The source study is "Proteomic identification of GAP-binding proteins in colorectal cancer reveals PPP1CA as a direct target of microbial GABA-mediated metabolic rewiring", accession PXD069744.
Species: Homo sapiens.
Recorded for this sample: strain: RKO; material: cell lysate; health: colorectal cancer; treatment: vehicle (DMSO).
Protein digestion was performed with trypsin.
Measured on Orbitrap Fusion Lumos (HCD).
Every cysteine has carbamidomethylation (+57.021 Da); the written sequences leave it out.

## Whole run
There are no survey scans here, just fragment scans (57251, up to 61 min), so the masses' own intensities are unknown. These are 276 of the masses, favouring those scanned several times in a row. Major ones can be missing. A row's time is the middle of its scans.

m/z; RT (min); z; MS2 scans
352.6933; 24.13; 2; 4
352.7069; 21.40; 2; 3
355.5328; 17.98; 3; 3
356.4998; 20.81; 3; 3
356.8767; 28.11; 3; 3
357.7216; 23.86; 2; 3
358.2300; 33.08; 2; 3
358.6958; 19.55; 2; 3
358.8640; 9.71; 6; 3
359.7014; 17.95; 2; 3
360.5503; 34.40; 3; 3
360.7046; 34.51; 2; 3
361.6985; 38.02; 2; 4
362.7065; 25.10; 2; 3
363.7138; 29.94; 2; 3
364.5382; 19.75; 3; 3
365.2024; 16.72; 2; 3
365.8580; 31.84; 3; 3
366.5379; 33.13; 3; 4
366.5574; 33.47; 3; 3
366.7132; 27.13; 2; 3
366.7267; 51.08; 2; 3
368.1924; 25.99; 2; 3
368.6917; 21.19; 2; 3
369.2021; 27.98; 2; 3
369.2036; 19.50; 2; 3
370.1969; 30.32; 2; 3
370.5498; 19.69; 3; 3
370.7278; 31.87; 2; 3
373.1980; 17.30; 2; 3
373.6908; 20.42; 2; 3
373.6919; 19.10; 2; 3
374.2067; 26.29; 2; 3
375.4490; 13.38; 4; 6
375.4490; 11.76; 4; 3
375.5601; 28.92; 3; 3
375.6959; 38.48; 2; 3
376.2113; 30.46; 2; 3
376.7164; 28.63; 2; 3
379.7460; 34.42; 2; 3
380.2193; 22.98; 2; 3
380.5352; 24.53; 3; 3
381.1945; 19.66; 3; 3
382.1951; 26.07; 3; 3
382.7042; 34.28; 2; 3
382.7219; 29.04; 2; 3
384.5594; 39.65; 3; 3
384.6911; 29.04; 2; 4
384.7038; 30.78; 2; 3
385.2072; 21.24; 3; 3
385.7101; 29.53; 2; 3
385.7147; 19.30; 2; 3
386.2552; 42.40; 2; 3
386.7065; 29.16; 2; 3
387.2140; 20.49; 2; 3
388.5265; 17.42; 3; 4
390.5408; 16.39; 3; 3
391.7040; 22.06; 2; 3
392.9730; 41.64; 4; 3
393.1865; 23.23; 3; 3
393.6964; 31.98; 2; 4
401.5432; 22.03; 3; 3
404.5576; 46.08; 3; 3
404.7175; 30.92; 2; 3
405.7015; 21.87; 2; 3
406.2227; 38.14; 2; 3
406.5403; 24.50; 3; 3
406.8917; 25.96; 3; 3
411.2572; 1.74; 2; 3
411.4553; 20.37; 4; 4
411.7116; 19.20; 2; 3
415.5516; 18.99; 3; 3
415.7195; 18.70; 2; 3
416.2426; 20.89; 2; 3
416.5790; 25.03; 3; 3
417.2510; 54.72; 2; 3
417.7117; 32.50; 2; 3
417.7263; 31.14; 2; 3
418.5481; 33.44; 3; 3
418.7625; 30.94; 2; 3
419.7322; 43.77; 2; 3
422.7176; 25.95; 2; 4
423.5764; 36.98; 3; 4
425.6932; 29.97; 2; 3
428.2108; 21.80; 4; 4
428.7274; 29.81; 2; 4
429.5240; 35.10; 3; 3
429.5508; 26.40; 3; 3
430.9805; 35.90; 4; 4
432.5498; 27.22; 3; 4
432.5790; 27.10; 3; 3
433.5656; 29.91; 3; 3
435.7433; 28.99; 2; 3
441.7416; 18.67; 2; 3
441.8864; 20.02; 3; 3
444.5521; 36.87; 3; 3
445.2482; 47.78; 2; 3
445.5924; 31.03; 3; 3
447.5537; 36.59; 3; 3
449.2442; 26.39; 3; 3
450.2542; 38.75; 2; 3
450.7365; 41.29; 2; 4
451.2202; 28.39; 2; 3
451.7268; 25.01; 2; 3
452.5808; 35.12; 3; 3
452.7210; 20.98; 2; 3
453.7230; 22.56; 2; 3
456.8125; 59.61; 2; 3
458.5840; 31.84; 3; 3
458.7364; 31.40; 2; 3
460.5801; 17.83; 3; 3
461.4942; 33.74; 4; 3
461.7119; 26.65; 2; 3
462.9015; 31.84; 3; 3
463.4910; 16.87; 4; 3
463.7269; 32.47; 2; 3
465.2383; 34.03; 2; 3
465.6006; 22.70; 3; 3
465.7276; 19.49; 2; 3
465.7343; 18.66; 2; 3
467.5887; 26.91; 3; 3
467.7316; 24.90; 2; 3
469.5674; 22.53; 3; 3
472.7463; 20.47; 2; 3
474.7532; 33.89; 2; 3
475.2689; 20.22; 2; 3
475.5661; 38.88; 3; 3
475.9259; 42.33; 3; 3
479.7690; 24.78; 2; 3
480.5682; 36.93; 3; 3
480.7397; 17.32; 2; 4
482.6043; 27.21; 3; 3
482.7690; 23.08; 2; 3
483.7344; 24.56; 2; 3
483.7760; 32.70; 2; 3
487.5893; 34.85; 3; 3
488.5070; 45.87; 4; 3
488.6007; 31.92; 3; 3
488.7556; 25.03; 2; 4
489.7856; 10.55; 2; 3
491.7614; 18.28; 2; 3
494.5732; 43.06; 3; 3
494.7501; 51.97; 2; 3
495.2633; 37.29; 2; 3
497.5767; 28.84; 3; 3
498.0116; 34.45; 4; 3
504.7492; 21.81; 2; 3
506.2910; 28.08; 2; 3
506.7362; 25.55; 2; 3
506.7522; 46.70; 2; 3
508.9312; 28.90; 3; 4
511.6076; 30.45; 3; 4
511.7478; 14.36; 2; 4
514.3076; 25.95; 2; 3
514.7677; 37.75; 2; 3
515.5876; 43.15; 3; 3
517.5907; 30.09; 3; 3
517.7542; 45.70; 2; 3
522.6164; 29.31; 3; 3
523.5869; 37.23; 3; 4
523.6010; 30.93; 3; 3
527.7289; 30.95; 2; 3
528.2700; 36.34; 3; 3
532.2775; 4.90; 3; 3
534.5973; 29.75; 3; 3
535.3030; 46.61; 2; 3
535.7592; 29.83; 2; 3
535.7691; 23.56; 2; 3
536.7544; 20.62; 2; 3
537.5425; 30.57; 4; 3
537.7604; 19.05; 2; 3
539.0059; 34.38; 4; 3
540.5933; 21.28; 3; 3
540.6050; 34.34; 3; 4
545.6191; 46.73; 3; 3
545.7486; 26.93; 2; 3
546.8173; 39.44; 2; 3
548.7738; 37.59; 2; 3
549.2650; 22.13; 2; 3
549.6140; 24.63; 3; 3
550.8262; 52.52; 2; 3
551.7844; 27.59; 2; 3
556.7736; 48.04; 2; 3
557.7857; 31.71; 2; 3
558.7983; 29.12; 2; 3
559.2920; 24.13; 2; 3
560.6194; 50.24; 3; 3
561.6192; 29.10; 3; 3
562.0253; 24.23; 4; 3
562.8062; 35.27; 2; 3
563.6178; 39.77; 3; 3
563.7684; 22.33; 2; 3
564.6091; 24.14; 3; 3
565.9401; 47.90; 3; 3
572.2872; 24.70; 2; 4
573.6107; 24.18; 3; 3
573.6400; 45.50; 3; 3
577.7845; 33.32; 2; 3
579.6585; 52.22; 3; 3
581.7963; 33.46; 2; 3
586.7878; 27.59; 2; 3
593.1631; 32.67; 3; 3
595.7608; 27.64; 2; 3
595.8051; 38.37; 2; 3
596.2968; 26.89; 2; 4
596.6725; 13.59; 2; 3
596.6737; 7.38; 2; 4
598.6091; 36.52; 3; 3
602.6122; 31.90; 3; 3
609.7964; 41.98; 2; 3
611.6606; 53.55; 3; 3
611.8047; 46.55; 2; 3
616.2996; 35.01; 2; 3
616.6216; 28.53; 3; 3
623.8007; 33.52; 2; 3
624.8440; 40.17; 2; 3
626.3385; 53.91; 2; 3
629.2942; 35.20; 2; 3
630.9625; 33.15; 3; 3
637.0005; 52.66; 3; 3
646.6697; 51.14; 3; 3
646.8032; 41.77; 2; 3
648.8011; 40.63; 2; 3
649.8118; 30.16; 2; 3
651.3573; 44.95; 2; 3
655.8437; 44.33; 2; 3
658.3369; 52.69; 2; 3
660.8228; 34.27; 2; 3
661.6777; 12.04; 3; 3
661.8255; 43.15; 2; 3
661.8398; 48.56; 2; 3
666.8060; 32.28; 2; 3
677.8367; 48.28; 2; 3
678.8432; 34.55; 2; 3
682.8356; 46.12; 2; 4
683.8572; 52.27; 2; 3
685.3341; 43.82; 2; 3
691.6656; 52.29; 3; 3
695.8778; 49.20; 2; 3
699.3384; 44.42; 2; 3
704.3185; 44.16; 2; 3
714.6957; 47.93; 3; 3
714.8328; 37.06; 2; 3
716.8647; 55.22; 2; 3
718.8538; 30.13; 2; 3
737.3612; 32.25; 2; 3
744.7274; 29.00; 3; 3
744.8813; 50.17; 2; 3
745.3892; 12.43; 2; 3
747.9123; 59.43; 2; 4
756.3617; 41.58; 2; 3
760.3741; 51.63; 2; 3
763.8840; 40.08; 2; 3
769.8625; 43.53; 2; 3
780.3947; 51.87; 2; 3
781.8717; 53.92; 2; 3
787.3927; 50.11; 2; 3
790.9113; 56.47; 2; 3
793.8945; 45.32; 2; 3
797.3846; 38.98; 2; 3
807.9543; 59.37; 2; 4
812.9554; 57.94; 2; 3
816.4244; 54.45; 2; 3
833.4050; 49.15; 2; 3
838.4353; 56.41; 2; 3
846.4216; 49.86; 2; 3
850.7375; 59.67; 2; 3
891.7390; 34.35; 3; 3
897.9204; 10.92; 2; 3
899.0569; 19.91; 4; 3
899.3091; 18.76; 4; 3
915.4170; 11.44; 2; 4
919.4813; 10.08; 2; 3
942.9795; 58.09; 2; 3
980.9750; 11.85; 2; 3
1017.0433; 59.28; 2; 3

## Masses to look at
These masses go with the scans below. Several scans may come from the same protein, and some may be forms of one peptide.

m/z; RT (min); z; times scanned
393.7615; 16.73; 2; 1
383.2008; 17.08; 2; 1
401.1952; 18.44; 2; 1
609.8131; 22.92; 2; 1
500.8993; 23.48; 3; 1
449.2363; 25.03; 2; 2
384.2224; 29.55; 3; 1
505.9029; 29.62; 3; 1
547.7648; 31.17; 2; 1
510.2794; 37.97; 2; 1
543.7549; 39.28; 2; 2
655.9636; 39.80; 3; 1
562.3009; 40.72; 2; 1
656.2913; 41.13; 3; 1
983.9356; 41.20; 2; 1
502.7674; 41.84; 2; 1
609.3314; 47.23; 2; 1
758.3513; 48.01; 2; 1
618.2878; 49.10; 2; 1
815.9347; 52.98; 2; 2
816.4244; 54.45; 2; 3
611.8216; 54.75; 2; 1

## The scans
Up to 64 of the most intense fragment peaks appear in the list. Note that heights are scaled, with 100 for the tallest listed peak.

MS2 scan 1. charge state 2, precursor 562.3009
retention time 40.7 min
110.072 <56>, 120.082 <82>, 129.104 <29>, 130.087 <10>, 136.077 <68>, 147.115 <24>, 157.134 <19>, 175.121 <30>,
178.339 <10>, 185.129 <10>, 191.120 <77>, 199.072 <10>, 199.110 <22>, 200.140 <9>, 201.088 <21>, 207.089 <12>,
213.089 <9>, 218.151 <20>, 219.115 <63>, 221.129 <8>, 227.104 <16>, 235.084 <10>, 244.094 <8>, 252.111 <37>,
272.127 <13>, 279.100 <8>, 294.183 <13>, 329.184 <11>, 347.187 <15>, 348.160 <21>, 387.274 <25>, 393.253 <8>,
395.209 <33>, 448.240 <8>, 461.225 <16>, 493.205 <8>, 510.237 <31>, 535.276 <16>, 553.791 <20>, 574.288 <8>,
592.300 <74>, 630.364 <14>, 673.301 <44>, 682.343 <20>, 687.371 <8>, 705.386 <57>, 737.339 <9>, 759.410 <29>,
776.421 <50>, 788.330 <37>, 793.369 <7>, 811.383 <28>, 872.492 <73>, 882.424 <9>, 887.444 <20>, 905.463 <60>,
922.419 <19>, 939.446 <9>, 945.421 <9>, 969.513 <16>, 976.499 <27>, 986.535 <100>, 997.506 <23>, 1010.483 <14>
Ion assignments:
110.072  imm. H
175.121  y1
235.084  b2-NH3
252.111  b2
347.187  b3-H2O
387.274  y3
553.791  prec-NH3 2+
630.364  y5
759.410  y6
872.492  y7
969.513  y8-NH3
986.535  y8
ID: HNLEQDLVR (confidence 99%)
Protein: Serine/threonine-protein kinase TAO1 (TAOK1, Q7L7X3)

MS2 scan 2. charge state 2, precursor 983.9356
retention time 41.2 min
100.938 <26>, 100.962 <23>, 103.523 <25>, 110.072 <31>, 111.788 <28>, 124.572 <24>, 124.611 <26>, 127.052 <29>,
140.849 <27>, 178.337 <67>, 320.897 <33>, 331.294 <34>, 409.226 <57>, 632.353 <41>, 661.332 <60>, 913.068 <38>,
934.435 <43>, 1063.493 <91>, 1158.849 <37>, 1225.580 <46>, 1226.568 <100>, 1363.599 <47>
Ion assignments:
110.072  imm. H
661.332  y6
934.435  y8
1063.493  y9
1226.568  y10
1363.599  y11
ID: VDCTQHYELCSGNQ(+0.98)VR (confidence 50%); VDCTQHYELCSGN(+0.98)QVR (confidence 35%)
Protein: Thioredoxin domain-containing protein 5 (TXNDC5, Q8NBS9)

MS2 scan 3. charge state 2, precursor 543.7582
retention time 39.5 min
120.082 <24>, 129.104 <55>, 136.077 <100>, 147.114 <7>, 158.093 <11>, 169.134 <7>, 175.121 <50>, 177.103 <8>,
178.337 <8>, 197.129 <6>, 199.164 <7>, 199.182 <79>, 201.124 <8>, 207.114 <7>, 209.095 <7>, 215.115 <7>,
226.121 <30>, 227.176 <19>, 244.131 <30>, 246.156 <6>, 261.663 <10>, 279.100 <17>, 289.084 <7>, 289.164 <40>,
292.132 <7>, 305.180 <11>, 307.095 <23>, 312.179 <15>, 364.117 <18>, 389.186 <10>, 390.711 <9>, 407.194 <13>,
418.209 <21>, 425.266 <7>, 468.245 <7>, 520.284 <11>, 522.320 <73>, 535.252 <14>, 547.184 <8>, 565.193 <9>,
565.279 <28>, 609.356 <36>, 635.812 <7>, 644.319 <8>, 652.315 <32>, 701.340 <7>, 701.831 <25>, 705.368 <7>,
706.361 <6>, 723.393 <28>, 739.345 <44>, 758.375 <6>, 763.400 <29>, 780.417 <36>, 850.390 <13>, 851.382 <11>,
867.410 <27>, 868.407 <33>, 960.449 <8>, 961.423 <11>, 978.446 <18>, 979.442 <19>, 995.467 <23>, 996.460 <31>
Ion assignments:
136.077  imm. Y
158.093  y1-NH3
175.121  y1
261.663  y4 2+
279.100  a2
289.084  b2-H2O
305.180  y5 2+
307.095  b2
312.179  y2
364.117  b3
390.711  y7 2+
425.266  y3
522.320  y4
547.184  b5-H2O
565.193  b5
609.356  y5
706.361  y6-NH3
723.393  y6
780.417  y7
ID: (+27.99)-DYGNSPLHR (confidence 85%)
Protein: Polypyrimidine tract-binding protein 1 (PTBP1, P26599)

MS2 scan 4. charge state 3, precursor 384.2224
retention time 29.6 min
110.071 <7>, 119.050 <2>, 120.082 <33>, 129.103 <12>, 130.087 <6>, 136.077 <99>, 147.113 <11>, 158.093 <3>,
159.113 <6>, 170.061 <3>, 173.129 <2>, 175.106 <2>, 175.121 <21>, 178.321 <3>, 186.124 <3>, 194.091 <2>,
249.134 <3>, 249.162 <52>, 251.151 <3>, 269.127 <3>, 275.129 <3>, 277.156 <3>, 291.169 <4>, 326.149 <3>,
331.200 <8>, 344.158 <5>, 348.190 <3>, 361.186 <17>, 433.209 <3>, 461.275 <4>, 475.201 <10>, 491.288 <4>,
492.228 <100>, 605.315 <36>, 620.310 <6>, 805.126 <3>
Ion assignments: -
ID: unidentified

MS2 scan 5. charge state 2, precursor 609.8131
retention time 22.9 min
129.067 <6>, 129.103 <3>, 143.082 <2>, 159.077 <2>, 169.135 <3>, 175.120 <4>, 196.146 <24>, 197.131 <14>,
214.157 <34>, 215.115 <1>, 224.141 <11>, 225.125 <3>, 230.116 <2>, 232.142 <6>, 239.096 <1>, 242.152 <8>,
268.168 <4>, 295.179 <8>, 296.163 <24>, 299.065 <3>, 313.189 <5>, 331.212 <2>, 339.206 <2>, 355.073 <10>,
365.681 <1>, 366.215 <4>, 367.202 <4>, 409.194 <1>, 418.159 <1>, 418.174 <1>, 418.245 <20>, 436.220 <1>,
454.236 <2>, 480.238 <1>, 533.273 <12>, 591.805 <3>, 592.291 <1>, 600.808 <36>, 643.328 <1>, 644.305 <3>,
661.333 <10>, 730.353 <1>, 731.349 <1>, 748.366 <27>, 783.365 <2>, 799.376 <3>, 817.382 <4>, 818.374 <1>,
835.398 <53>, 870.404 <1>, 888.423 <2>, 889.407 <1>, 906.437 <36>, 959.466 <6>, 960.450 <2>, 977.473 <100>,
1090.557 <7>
Ion assignments:
143.082  int(AA)
159.077  int(AS)
175.120  y1
214.157  a2
215.115  y2-NH3
224.141  b2-H2O
225.125  b2-NH3
230.116  int(AAS)
232.142  y2
242.152  b2
295.179  b3-H2O
296.163  b3-NH3
313.189  b3
331.212  y3
365.681  y7-H2O 2+
366.215  b4-H2O
367.202  b4-NH3
409.194  y8-H2O 2+
418.159  int(SSQD)
418.245  y4
454.236  b5-NH3
480.238  y10-H2O 2+
533.273  y5
600.808  prec-H2O 2+
643.328  y6-H2O
644.305  y6-NH3
661.333  y6
730.353  y7-H2O
748.366  y7
783.365  b8-H2O
817.382  y8-H2O
818.374  y8-NH3
835.398  y8
870.404  b9-H2O
889.407  y9-NH3
906.437  y9
959.466  y10-H2O
960.450  y10-NH3
977.473  y10
1090.557  y11
ID: QIAASSQDSVGR (confidence 99%)
Protein: Delta-1-pyrroline-5-carboxylate synthase (ALDH18A1, P54886)

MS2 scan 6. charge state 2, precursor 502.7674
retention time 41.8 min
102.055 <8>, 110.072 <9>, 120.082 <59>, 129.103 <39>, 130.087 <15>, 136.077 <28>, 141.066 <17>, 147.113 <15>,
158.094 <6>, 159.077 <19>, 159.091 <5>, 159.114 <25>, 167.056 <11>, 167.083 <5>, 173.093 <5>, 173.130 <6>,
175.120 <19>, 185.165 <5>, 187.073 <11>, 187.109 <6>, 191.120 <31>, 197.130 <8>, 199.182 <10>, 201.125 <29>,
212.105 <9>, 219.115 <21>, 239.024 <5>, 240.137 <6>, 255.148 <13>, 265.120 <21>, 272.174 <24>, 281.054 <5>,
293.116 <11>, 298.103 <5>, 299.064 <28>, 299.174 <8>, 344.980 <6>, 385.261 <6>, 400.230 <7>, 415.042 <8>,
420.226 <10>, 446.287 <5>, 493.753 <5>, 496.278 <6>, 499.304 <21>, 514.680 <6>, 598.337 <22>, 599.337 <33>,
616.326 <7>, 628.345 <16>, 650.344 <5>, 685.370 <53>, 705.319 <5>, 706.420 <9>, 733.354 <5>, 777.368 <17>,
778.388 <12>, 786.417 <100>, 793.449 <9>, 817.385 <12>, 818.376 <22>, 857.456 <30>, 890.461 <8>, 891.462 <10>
Ion assignments:
102.055  imm. E
120.082  imm. F
141.066  int(TG-H2O)
158.094  y1-NH3
159.077  int(TG)
173.093  int(AT)
175.120  y1
187.073  int(GE)
191.120  a2
219.115  b2
255.148  y2-NH3
272.174  y2
385.261  y3
420.226  y8-H2O 2+
499.304  y4
628.345  y5
685.370  y6
733.354  b7
786.417  y7
857.456  y8
ID: FATGENLPR (confidence 99%)
Protein: Apoptosis inhibitor 5 (API5, Q9BZZ5)

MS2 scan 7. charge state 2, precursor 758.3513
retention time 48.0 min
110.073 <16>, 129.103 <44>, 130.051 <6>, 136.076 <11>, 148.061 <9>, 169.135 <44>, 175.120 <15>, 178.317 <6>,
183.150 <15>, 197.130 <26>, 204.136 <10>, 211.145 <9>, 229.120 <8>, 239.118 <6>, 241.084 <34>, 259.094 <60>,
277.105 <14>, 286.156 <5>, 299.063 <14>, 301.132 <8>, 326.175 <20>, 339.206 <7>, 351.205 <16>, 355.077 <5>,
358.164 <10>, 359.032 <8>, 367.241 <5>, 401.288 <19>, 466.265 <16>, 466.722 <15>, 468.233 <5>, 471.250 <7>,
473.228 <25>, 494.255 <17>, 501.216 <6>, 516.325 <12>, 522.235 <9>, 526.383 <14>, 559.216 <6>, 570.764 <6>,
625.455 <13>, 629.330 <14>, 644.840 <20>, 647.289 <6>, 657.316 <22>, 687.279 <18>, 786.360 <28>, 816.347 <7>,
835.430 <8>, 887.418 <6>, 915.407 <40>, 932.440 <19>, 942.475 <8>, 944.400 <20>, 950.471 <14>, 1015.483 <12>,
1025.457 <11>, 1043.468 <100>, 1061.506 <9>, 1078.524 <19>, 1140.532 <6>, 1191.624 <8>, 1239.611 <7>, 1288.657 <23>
Ion assignments:
110.073  imm. H
130.051  y1-H2O
136.076  imm. Y
148.061  y1
259.094  y2-H2O
277.105  y2
286.156  b2
326.175  int(PVE)
358.164  y3-H2O
473.228  y4
494.255  b4
501.216  int(AHYE)
522.235  b8 2+
559.216  int(HYEE)
570.764  b9 2+
657.316  b5
786.360  b6
915.407  b7
1025.457  b8-H2O
1043.468  b8
1140.532  b9
ID: VWAHYEEQPVEE (confidence 99%)
Protein: Staphylococcal nuclease domain-containing protein 1 (SND1, Q7KZF4)

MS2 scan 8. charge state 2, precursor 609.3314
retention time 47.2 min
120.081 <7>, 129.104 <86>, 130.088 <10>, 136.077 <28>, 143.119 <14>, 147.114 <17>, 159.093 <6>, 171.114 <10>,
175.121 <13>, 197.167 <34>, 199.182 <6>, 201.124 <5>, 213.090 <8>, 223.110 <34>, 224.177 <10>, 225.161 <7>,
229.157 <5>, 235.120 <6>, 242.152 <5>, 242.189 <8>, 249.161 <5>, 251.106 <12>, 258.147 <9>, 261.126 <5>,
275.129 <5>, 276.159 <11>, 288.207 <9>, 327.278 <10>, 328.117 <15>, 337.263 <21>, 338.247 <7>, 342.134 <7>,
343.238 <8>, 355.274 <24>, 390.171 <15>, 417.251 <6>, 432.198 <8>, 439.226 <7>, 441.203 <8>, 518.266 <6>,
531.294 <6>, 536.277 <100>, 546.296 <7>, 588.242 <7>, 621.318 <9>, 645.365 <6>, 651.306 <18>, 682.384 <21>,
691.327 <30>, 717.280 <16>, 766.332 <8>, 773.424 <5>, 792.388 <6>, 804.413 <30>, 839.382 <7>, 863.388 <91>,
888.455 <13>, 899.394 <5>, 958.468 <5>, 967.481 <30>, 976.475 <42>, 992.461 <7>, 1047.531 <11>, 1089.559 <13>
Ion assignments:
129.104  y1-H2O
130.088  y1-NH3
136.077  imm. Y
147.114  y1
213.090  int(PD)
224.177  b2-H2O
225.161  b2-NH3
242.189  b2
258.147  y2-H2O
261.126  int(PY)
276.159  y2
327.278  a3
328.117  int(PDD)
337.263  b3-H2O
338.247  b3-NH3
355.274  b3
390.171  int(PYE)
432.198  y7 2+
439.226  y3
441.203  int(LPDD)
518.266  y4-H2O
536.277  y4
651.306  y5
682.384  b6
717.280  int(PDDPYE)
766.332  y6
863.388  y7
958.468  y8-H2O
976.475  y8
1089.559  y9
ID: KLLPDDPYEK (confidence 99%)
Protein: Glutathione S-transferase omega-1 (GSTO1, P78417)

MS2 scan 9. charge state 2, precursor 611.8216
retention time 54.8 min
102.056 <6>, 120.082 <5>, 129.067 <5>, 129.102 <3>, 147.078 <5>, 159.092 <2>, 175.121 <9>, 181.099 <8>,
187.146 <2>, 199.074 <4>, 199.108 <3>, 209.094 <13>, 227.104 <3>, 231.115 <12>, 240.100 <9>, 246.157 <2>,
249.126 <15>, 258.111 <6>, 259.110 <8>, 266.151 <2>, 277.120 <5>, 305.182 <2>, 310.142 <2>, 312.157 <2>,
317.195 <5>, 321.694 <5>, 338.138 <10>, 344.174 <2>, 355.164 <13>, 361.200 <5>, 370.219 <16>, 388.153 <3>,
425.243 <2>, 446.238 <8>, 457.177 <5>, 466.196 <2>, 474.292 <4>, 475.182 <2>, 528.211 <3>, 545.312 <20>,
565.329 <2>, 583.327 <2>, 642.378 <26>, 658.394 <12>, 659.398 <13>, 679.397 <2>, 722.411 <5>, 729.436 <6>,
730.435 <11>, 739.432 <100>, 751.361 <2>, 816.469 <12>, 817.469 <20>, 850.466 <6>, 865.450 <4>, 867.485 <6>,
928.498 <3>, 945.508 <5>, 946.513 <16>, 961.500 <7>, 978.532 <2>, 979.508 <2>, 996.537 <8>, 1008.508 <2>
Ion assignments:
102.056  a1
159.092  imm. W
175.121  y1
199.108  a2
209.094  b2-H2O
227.104  b2
240.100  int(EQ-H2O)
258.111  int(EQ)
266.151  int(PPA)
321.694  y5 2+
338.138  b3-H2O
344.174  y2-NH3
355.164  int(PEQ)
361.200  y2
370.219  y6 2+
466.196  b4-H2O
474.292  y3
545.312  y4
642.378  y5
722.411  y6-NH3
739.432  y6
850.466  y7-NH3
867.485  y7
978.532  y8-H2O
979.508  y8-NH3
996.537  y8
ID: EPEQPPALWR (confidence 99%)
Protein: Lysophosphatidylcholine acyltransferase 1 (LPCAT1, Q8NF37)

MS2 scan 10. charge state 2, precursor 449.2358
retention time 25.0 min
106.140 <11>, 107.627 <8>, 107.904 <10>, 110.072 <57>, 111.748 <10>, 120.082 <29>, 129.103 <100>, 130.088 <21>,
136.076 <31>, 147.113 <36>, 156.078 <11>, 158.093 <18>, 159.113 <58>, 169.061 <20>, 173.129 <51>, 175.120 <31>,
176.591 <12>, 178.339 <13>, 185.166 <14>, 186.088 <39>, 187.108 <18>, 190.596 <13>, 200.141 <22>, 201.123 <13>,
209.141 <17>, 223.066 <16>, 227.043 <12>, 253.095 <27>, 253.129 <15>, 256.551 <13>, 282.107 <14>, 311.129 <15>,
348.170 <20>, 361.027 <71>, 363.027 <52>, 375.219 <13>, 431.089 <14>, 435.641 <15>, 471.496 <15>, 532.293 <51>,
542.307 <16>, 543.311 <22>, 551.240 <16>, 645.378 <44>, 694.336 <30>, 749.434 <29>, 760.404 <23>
Ion assignments:
110.072  imm. H
136.076  imm. Y
158.093  y1-NH3
175.120  y1
253.095  b2
348.170  b3-H2O
532.293  y4
645.378  y5
760.404  y6
ID: HDLPPYR (confidence 80%)
Protein: Cell cycle and apoptosis regulator protein 2 (CCAR2, Q8N163), if the peptide is right

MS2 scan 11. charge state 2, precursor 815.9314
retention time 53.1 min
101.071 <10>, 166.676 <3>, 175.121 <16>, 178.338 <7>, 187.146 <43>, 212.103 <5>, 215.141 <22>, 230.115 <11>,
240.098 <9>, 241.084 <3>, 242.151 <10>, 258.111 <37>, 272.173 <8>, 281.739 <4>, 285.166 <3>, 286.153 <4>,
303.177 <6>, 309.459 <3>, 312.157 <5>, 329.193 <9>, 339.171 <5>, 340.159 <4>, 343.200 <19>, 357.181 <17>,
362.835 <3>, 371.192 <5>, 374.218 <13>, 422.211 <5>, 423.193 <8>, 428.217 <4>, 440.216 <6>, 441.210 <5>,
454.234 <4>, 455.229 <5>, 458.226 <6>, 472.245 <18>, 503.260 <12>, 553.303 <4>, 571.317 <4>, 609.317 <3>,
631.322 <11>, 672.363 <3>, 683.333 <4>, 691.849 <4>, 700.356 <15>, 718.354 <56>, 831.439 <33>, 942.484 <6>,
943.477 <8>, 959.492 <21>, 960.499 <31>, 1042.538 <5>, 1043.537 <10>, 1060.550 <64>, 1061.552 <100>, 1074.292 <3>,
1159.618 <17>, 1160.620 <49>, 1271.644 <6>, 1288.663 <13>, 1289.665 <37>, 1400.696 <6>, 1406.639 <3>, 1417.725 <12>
Ion assignments:
101.071  imm. Q
175.121  y1
187.146  a2
212.103  int(TQ-H2O)
215.141  b2
230.115  int(TQ)
240.098  int(QE-H2O)
242.151  int(LQ)
258.111  int(QE)
286.153  y2-NH3
303.177  y2
339.171  int(QEV-H2O)
343.200  b3
357.181  int(QEV)
374.218  y3
454.234  b4-H2O
458.226  int(QEVT)
472.245  b4
503.260  y4
553.303  b5-H2O
571.317  b5
631.322  y5
672.363  b6
700.356  y12-NH3 2+
718.354  y6
831.439  y7
959.492  y8
1042.538  y9-H2O
1060.550  y9
1159.618  y10
1271.644  y11-NH3
1288.663  y11
ID: TLQEVTQLSQEAQR (confidence 99%)
Protein: Trifunctional enzyme subunit alpha, mitochondrial (HADHA, P40939)

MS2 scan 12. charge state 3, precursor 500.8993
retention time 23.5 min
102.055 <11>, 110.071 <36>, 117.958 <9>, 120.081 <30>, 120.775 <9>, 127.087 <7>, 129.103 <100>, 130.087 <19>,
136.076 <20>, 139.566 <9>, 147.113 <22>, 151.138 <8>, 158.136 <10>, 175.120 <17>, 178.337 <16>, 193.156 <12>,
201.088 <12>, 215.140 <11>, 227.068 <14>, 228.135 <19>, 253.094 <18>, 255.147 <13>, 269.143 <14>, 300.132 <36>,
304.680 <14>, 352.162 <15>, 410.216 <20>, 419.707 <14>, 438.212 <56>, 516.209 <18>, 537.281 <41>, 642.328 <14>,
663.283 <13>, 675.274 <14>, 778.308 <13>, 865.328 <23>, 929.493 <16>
Ion assignments:
102.055  imm. E
110.071  imm. H
120.081  imm. F
269.143  b5 2+
300.132  y3
352.162  int(DHV)
410.216  a4
419.707  b8 2+
438.212  b4
516.209  y5
537.281  b5
663.283  y6
778.308  y7
865.328  y8
ID: GKDHVVSDFSEHGS (confidence 99%)
Protein: Delta-1-pyrroline-5-carboxylate synthase (ALDH18A1, P54886)

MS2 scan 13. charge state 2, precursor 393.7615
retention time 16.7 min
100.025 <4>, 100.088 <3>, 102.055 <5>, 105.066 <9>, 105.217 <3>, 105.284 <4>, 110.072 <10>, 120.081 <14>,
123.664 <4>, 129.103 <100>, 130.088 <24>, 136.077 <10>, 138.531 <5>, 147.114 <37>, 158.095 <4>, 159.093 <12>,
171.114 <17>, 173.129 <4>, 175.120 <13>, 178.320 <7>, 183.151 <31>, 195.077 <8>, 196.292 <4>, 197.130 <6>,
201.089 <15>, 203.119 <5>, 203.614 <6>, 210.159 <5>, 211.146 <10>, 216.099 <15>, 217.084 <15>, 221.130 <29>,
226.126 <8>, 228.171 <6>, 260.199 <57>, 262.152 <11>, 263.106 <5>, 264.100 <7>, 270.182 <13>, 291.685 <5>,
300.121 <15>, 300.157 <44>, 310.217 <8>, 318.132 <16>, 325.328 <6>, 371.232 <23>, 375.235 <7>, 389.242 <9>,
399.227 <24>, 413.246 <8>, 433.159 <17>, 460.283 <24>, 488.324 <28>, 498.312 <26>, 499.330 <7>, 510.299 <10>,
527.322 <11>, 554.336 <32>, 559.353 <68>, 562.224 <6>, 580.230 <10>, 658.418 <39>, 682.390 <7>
Ion assignments:
102.055  imm. E
129.103  y1-H2O
130.088  y1-NH3
147.114  y1
210.159  b2-H2O
211.146  b2-NH3
228.171  b2
260.199  y2
270.182  int(VAV)
300.157  int(AVE)
371.232  y3-H2O
389.242  y3
399.227  int(VAVE)
499.330  a5
510.299  b5-NH3
527.322  b5
559.353  y5
658.418  y6
ID: KVAVELK (confidence 60%); KVAEVIK (confidence 35%)
Protein: Meiosis regulator and mRNA stability factor 1 (MARF1, Q9Y4F3), if the peptide is right

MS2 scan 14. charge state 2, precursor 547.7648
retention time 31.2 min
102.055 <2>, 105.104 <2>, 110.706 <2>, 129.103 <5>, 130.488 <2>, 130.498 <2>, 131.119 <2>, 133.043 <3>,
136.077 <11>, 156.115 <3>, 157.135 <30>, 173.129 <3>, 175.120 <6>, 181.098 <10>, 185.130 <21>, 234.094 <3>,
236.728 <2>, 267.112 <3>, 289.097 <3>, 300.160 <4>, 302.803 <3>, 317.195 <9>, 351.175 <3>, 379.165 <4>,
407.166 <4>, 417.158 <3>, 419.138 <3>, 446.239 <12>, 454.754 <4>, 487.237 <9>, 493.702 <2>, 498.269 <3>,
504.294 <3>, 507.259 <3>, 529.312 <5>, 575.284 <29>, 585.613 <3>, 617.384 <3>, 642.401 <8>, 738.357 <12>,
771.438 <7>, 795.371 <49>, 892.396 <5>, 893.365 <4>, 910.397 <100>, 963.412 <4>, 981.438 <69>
Ion assignments:
102.055  imm. E
136.077  imm. Y
157.135  a2
175.120  y1
185.130  b2
300.160  b3
317.195  y3
446.239  y4
575.284  y5
795.371  y7
892.396  y8-H2O
893.365  y8-NH3
910.397  y8
981.438  y9
ID: IADGYEQ(+0.98)AAR (confidence 99%)
Protein: T-complex protein 1 subunit epsilon (CCT5, P48643)

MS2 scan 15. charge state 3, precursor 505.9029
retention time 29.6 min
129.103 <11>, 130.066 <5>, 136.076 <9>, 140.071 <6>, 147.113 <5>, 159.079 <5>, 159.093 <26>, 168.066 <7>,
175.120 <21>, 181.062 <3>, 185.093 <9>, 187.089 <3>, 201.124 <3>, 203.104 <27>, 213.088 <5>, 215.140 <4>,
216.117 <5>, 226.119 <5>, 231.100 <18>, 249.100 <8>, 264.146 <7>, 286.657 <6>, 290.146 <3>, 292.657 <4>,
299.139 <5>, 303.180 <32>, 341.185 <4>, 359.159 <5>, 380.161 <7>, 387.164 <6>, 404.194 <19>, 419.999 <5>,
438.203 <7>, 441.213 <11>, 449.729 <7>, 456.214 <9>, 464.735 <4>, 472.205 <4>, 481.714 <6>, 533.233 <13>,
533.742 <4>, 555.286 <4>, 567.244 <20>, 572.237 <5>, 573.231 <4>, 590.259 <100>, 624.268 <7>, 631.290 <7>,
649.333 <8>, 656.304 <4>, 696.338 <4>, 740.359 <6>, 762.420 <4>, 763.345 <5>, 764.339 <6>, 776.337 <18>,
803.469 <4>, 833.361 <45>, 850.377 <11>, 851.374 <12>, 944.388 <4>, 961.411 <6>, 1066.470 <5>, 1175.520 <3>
Ion assignments:
159.093  imm. W
175.120  y1
185.093  a2
213.088  b2
290.146  y2
341.185  b3
359.159  int(DKD)
380.161  y6-NH3 2+
387.164  y3-NH3
404.194  y3
438.203  b4-H2O
456.214  b4
472.205  y8-H2O 2+
533.233  y4
555.286  b5
572.237  y5-H2O
573.231  y5-NH3
590.259  y5
740.359  b7
776.337  y6
833.361  y7
944.388  y8-NH3
961.411  y8
1175.520  y10
ID: PDKDVQGWGENDR (confidence 99%)
Protein: Serine/threonine-protein phosphatase PP1-alpha catalytic subunit (PPP1CA, P62136) (or a close relative)

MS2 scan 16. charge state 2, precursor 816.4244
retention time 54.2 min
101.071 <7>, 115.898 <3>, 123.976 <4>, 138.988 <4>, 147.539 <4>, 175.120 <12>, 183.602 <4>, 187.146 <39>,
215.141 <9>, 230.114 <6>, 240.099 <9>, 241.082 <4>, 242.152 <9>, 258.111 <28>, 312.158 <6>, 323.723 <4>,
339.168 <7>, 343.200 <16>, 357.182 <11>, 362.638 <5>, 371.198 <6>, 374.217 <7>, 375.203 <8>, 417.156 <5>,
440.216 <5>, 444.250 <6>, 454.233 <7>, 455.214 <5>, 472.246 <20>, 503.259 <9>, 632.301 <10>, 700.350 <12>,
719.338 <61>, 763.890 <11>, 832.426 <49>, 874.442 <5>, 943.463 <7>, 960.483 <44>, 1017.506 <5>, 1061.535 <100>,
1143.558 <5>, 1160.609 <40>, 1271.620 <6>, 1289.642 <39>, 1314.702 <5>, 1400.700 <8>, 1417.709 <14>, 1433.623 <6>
Compared with scan 11, this peptide measures about 0.99 Da heavier. Recurring here: scan 11's b2, b3, b4, y1, y3 and y4. Shifted by that mass: that scan's y5 to 632.301, y6 to 719.338, y7 to 832.426, y8 to 960.483, y9 to 1061.535.
Ion assignments:
101.071  imm. Q
175.120  y1
187.146  a2
215.141  b2
230.114  int(TQ)
240.099  int(QE-H2O)
242.152  int(LQ)
258.111  int(QE)
339.168  int(QEV-H2O)
343.200  b3
357.182  int(QEV)
371.198  int(LQE)
374.217  y3
444.250  a4
454.233  b4-H2O
455.214  b4-NH3
472.246  b4
503.259  y4
632.301  y5
700.350  y12-H2O 2+
719.338  y6
832.426  y7
943.463  y8-NH3
960.483  y8
1061.535  y9
1143.558  y10-NH3
1160.609  y10
1271.620  y11-H2O
1289.642  y11
1400.700  y12-NH3
1417.709  y12
ID: TLQEVTQLSQ(+0.98)EAQR (confidence 90%); TLQEVTQLSQEAQ(+0.98)R (confidence 10%)
Protein: Trifunctional enzyme subunit alpha, mitochondrial (HADHA, P40939)

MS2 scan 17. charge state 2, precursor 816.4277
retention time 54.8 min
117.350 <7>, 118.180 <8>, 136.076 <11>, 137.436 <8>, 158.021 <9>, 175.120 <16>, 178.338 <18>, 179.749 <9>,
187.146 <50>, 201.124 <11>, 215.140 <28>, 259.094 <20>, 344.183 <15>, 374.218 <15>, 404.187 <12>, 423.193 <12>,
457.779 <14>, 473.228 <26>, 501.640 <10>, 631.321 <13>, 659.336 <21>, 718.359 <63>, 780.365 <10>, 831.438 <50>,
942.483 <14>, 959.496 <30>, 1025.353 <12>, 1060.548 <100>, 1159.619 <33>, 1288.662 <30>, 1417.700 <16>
Same precursor as scan 16. A modification may sit on another residue here, which would move the fragments between the two sites. Recurring here: that scan's b2, y1, y3 and y12.
Ion assignments:
175.120  y1
187.146  a2
201.124  int(VT)
215.140  b2
259.094  int(Q(+0.98)E)
344.183  b3
374.218  y3
473.228  b4
631.321  y5
718.359  y6
831.438  y7
942.483  y8-NH3
959.496  y8
1060.548  y9
1159.619  y10
1288.662  y11
1417.700  y12
ID: TLQ(+0.98)EVTQLSQEAQR (confidence 99%)
Protein: Trifunctional enzyme subunit alpha, mitochondrial (HADHA, P40939)

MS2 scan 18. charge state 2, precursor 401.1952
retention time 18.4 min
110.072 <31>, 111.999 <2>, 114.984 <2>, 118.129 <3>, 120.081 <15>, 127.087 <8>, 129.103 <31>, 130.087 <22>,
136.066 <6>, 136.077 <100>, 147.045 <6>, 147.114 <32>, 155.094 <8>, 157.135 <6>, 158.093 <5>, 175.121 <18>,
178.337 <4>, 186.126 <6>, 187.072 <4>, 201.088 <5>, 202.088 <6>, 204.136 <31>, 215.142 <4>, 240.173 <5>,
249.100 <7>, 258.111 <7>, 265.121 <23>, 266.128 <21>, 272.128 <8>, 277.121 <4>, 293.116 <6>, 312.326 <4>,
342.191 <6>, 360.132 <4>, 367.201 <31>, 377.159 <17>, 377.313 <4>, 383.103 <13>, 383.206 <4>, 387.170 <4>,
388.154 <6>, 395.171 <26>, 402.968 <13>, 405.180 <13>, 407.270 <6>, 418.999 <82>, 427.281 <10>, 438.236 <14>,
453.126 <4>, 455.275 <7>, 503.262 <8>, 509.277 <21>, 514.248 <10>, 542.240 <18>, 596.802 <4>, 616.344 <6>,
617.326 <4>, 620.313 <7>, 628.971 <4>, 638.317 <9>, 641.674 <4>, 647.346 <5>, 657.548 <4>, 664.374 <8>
Ion assignments:
129.103  y1-H2O
130.087  y1-NH3
136.077  imm. Y
147.114  y1
186.126  y2-H2O
204.136  y2
265.121  a2
272.128  int(EAA)
293.116  b2
367.201  y3
438.236  y4
509.277  y5
620.313  y6-H2O
638.317  y6
ID: YEAAYGK (confidence 99%)
Protein: Trifunctional enzyme subunit alpha, mitochondrial (HADHA, P40939)

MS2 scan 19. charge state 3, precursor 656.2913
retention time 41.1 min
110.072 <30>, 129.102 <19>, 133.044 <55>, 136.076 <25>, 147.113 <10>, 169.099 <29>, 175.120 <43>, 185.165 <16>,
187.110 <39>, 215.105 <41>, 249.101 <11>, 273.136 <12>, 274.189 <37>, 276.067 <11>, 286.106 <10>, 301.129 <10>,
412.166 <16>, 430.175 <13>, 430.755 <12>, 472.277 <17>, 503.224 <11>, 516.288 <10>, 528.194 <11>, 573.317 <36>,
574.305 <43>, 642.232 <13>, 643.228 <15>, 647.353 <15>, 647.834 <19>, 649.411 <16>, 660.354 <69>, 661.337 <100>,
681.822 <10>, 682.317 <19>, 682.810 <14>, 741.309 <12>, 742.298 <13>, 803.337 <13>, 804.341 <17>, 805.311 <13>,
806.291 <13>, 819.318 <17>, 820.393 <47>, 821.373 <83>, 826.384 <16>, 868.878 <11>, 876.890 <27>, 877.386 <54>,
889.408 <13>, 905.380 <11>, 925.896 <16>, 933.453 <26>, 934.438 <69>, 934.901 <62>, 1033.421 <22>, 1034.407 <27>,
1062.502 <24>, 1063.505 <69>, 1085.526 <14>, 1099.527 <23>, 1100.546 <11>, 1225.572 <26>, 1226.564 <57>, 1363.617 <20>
Ion assignments:
110.072  imm. H
133.044  imm. C(cam)
136.076  imm. Y
175.120  y1
187.110  a2
215.105  b2
274.189  y2
276.067  int(DC)
574.305  y5
661.337  y6
682.317  y11 2+
741.309  b6
804.341  y7-NH3
821.373  y7
876.890  y14 2+
877.386  y14 2+ 13C
925.896  y15-NH3 2+
934.438  y8
1033.421  b8
1063.505  y9
1226.564  y10
1363.617  y11
ID: VDCTQHYELCSGNQ(+0.98)VR (confidence 80%); VDCTQHYELCSGN(+0.98)QVR (confidence 15%)
Protein: Thioredoxin domain-containing protein 5 (TXNDC5, Q8NBS9)

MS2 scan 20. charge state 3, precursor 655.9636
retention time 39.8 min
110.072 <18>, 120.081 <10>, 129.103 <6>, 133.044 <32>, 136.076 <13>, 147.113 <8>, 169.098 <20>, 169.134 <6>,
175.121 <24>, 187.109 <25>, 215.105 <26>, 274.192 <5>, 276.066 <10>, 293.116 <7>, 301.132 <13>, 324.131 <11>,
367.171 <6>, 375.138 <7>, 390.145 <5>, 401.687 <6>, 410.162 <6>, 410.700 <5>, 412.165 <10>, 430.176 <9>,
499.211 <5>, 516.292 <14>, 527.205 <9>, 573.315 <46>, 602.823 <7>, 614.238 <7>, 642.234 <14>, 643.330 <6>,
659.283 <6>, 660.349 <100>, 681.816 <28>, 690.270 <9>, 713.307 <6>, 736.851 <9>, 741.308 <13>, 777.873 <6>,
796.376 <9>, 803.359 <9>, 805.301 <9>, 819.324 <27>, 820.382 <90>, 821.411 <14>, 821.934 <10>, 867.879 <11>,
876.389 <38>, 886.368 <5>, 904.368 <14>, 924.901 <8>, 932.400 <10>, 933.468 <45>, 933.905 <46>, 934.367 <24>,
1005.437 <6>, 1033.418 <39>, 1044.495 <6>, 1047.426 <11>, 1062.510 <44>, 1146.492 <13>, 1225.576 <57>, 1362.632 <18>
Ion assignments:
110.072  imm. H
133.044  imm. C(cam)
136.076  imm. Y
175.121  y1
187.109  a2
215.105  b2
274.192  y2
276.066  int(DC)
293.116  int(YE)
301.132  int(HY)
375.138  b3
390.145  int(CTQ)
401.687  y7-H2O 2+
410.700  y7 2+
412.165  int(HYE-H2O)
430.176  int(HYE)
516.292  y4
527.205  int(CTQH)
573.315  y5
643.330  y6-NH3
660.349  y6
681.816  y11 2+
713.307  a6
736.851  y12-H2O 2+
741.308  b6
796.376  y13 2+
803.359  y7-NH3
820.382  y7
867.879  y14-NH3 2+
876.389  y14 2+
886.368  b7-H2O
904.368  b7
924.901  y15-H2O 2+
933.468  y8
933.905  y15 2+
1033.418  b8
1044.495  y9-H2O
1062.510  y9
1146.492  b9
1225.576  y10
1362.632  y11
ID: VDCTQHYELCSGNQVR (confidence 99%)
Protein: Thioredoxin domain-containing protein 5 (TXNDC5, Q8NBS9)

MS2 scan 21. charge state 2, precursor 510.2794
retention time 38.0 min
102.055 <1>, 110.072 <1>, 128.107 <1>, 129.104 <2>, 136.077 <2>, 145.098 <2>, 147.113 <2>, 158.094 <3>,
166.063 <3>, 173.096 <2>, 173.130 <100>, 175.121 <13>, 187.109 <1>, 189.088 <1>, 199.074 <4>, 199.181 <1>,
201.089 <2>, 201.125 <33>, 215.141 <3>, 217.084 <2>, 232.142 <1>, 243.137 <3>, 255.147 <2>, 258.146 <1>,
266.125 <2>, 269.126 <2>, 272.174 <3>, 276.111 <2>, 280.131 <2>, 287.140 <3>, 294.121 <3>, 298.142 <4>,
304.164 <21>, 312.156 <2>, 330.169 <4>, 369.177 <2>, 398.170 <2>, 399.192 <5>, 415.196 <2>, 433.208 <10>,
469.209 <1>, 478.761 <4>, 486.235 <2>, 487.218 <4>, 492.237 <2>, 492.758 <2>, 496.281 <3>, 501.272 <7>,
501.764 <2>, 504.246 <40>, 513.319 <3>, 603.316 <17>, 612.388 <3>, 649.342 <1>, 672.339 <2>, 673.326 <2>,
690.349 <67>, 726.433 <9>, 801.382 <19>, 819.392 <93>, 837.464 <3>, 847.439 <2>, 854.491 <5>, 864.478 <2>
Ion assignments:
110.072  imm. H
158.094  y1-NH3
166.063  b1
175.121  y1
255.147  y2-NH3
266.125  a2
272.174  y2
276.111  b2-H2O
294.121  b2
501.272  prec-H2O 2+
501.764  prec-NH3 2+
513.319  y4
612.388  y5
726.433  y6
837.464  y7-NH3
854.491  y7
ID: (+27.99)-HQNVQLPR (confidence 40%)
Protein: Polypyrimidine tract-binding protein 1 (PTBP1, P26599), if the peptide is right

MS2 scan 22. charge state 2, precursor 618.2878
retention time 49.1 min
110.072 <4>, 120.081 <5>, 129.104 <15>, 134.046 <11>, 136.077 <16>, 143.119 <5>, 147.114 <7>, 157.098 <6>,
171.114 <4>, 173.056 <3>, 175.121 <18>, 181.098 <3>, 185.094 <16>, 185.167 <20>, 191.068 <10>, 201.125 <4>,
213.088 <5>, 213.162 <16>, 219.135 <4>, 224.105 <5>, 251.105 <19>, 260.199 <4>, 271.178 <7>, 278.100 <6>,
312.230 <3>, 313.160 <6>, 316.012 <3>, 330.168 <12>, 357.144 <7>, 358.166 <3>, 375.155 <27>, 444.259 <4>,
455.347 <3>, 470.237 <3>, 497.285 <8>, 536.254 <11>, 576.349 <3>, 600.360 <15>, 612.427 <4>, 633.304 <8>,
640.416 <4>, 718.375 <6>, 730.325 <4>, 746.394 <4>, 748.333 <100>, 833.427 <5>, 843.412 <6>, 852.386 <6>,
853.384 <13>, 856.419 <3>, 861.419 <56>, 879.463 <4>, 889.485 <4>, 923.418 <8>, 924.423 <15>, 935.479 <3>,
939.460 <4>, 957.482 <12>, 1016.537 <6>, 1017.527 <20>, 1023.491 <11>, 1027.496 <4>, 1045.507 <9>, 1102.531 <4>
Ion assignments:
134.046  y1
136.077  imm. Y
157.098  int(PS-CO)
173.056  y2-H2O
185.094  int(PS)
191.068  y2
213.088  int(PD)
251.105  a2
278.100  y3
357.144  y4-H2O
375.155  y4
470.237  y9-H2O 2+
536.254  b4
633.304  b5
730.325  b6-H2O
748.333  b6
833.427  a7
843.412  b7-H2O
856.419  y8
861.419  b7
939.460  y9-H2O
957.482  y9
1027.496  b9-H2O
1045.507  b9
1102.531  b10
ID: DYTRPDLPSGD (confidence 99%)
Protein: Polypyrimidine tract-binding protein 1 (PTBP1, P26599) (or a close relative)

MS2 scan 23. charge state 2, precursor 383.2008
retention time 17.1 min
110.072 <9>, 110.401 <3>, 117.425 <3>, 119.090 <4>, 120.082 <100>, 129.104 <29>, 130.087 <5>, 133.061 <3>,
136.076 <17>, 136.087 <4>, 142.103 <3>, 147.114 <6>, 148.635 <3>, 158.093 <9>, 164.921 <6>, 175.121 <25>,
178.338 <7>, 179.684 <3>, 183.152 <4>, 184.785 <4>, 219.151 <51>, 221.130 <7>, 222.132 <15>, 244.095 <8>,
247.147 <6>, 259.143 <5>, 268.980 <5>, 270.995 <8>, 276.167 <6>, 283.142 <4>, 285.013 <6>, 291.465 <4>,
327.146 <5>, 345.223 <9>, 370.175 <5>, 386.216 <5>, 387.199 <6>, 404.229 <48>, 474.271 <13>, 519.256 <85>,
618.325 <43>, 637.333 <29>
Ion assignments:
120.082  imm. F
158.093  y1-NH3
175.121  y1
219.151  a2
244.095  int(GDA)
247.147  b2
259.143  y2-NH3
276.167  y2
519.256  y5
618.325  y6
ID: FVGDATR (confidence 70%); FVDGATR (confidence 15%)
Protein: Serine/threonine-protein kinase ATR (ATR, Q13535), if the peptide is right

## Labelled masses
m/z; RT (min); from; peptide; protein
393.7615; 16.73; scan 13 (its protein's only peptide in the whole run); KVAVELK (uncertain); MARF1, if the peptide is right (rests on one peptide)
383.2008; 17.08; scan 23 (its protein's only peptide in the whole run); FVGDATR (uncertain); ATR, if the peptide is right (rests on one peptide)
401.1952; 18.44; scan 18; YEAAYGK; HADHA
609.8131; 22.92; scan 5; QIAASSQDSVGR; ALDH18A1
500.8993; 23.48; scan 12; GKDHVVSDFSEHGS; ALDH18A1
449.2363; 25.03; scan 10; HDLPPYR (uncertain); CCAR2, if the peptide is right
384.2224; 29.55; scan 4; unknown; -
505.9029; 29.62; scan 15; PDKDVQGWGENDR; PPP1CA (or a close relative)
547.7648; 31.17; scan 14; IADGYEQ(+0.98)AAR; CCT5
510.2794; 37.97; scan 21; (+27.99)-HQNVQLPR (only a guess); PTBP1, if the peptide is right
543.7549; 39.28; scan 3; (+27.99)-DYGNSPLHR; PTBP1
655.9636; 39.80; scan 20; VDCTQHYELCSGNQVR; TXNDC5
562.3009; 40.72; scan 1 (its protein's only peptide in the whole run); HNLEQDLVR; TAOK1 (rests on one peptide)
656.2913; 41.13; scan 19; VDCTQHYELCSGNQ(+0.98)VR (site uncertain); TXNDC5
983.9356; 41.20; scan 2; VDCTQHYELCSGNQ(+0.98)VR (site uncertain); TXNDC5
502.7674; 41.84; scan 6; FATGENLPR; API5
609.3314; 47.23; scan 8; KLLPDDPYEK; GSTO1
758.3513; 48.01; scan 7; VWAHYEEQPVEE; SND1
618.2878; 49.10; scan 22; DYTRPDLPSGD; PTBP1 (or a close relative)
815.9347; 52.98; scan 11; TLQEVTQLSQEAQR; HADHA
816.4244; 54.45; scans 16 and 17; TLQ(+0.98)EVTQLSQEAQR; HADHA
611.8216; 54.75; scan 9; EPEQPPALWR; LPCAT1

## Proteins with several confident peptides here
- Scans 3 and 22: 2 peptides of Polypyrimidine tract-binding protein 1 (PTBP1, P26599). These scans cover residues 274-284 and 455-463 of its 557 residues. 1 of the peptides could also come from a close relative. Scan 21 may belong here too.
- Scans 5 and 12: 2 peptides of Delta-1-pyrroline-5-carboxylate synthase (ALDH18A1, P54886). These scans cover residues 442-453 and 766-779 of its 795 residues.
- Scans 11, 16, 17 and 18: 2 peptides of Trifunctional enzyme subunit alpha, mitochondrial (HADHA, P40939). These scans cover residues 112-125 and 736-742 of its 763 residues.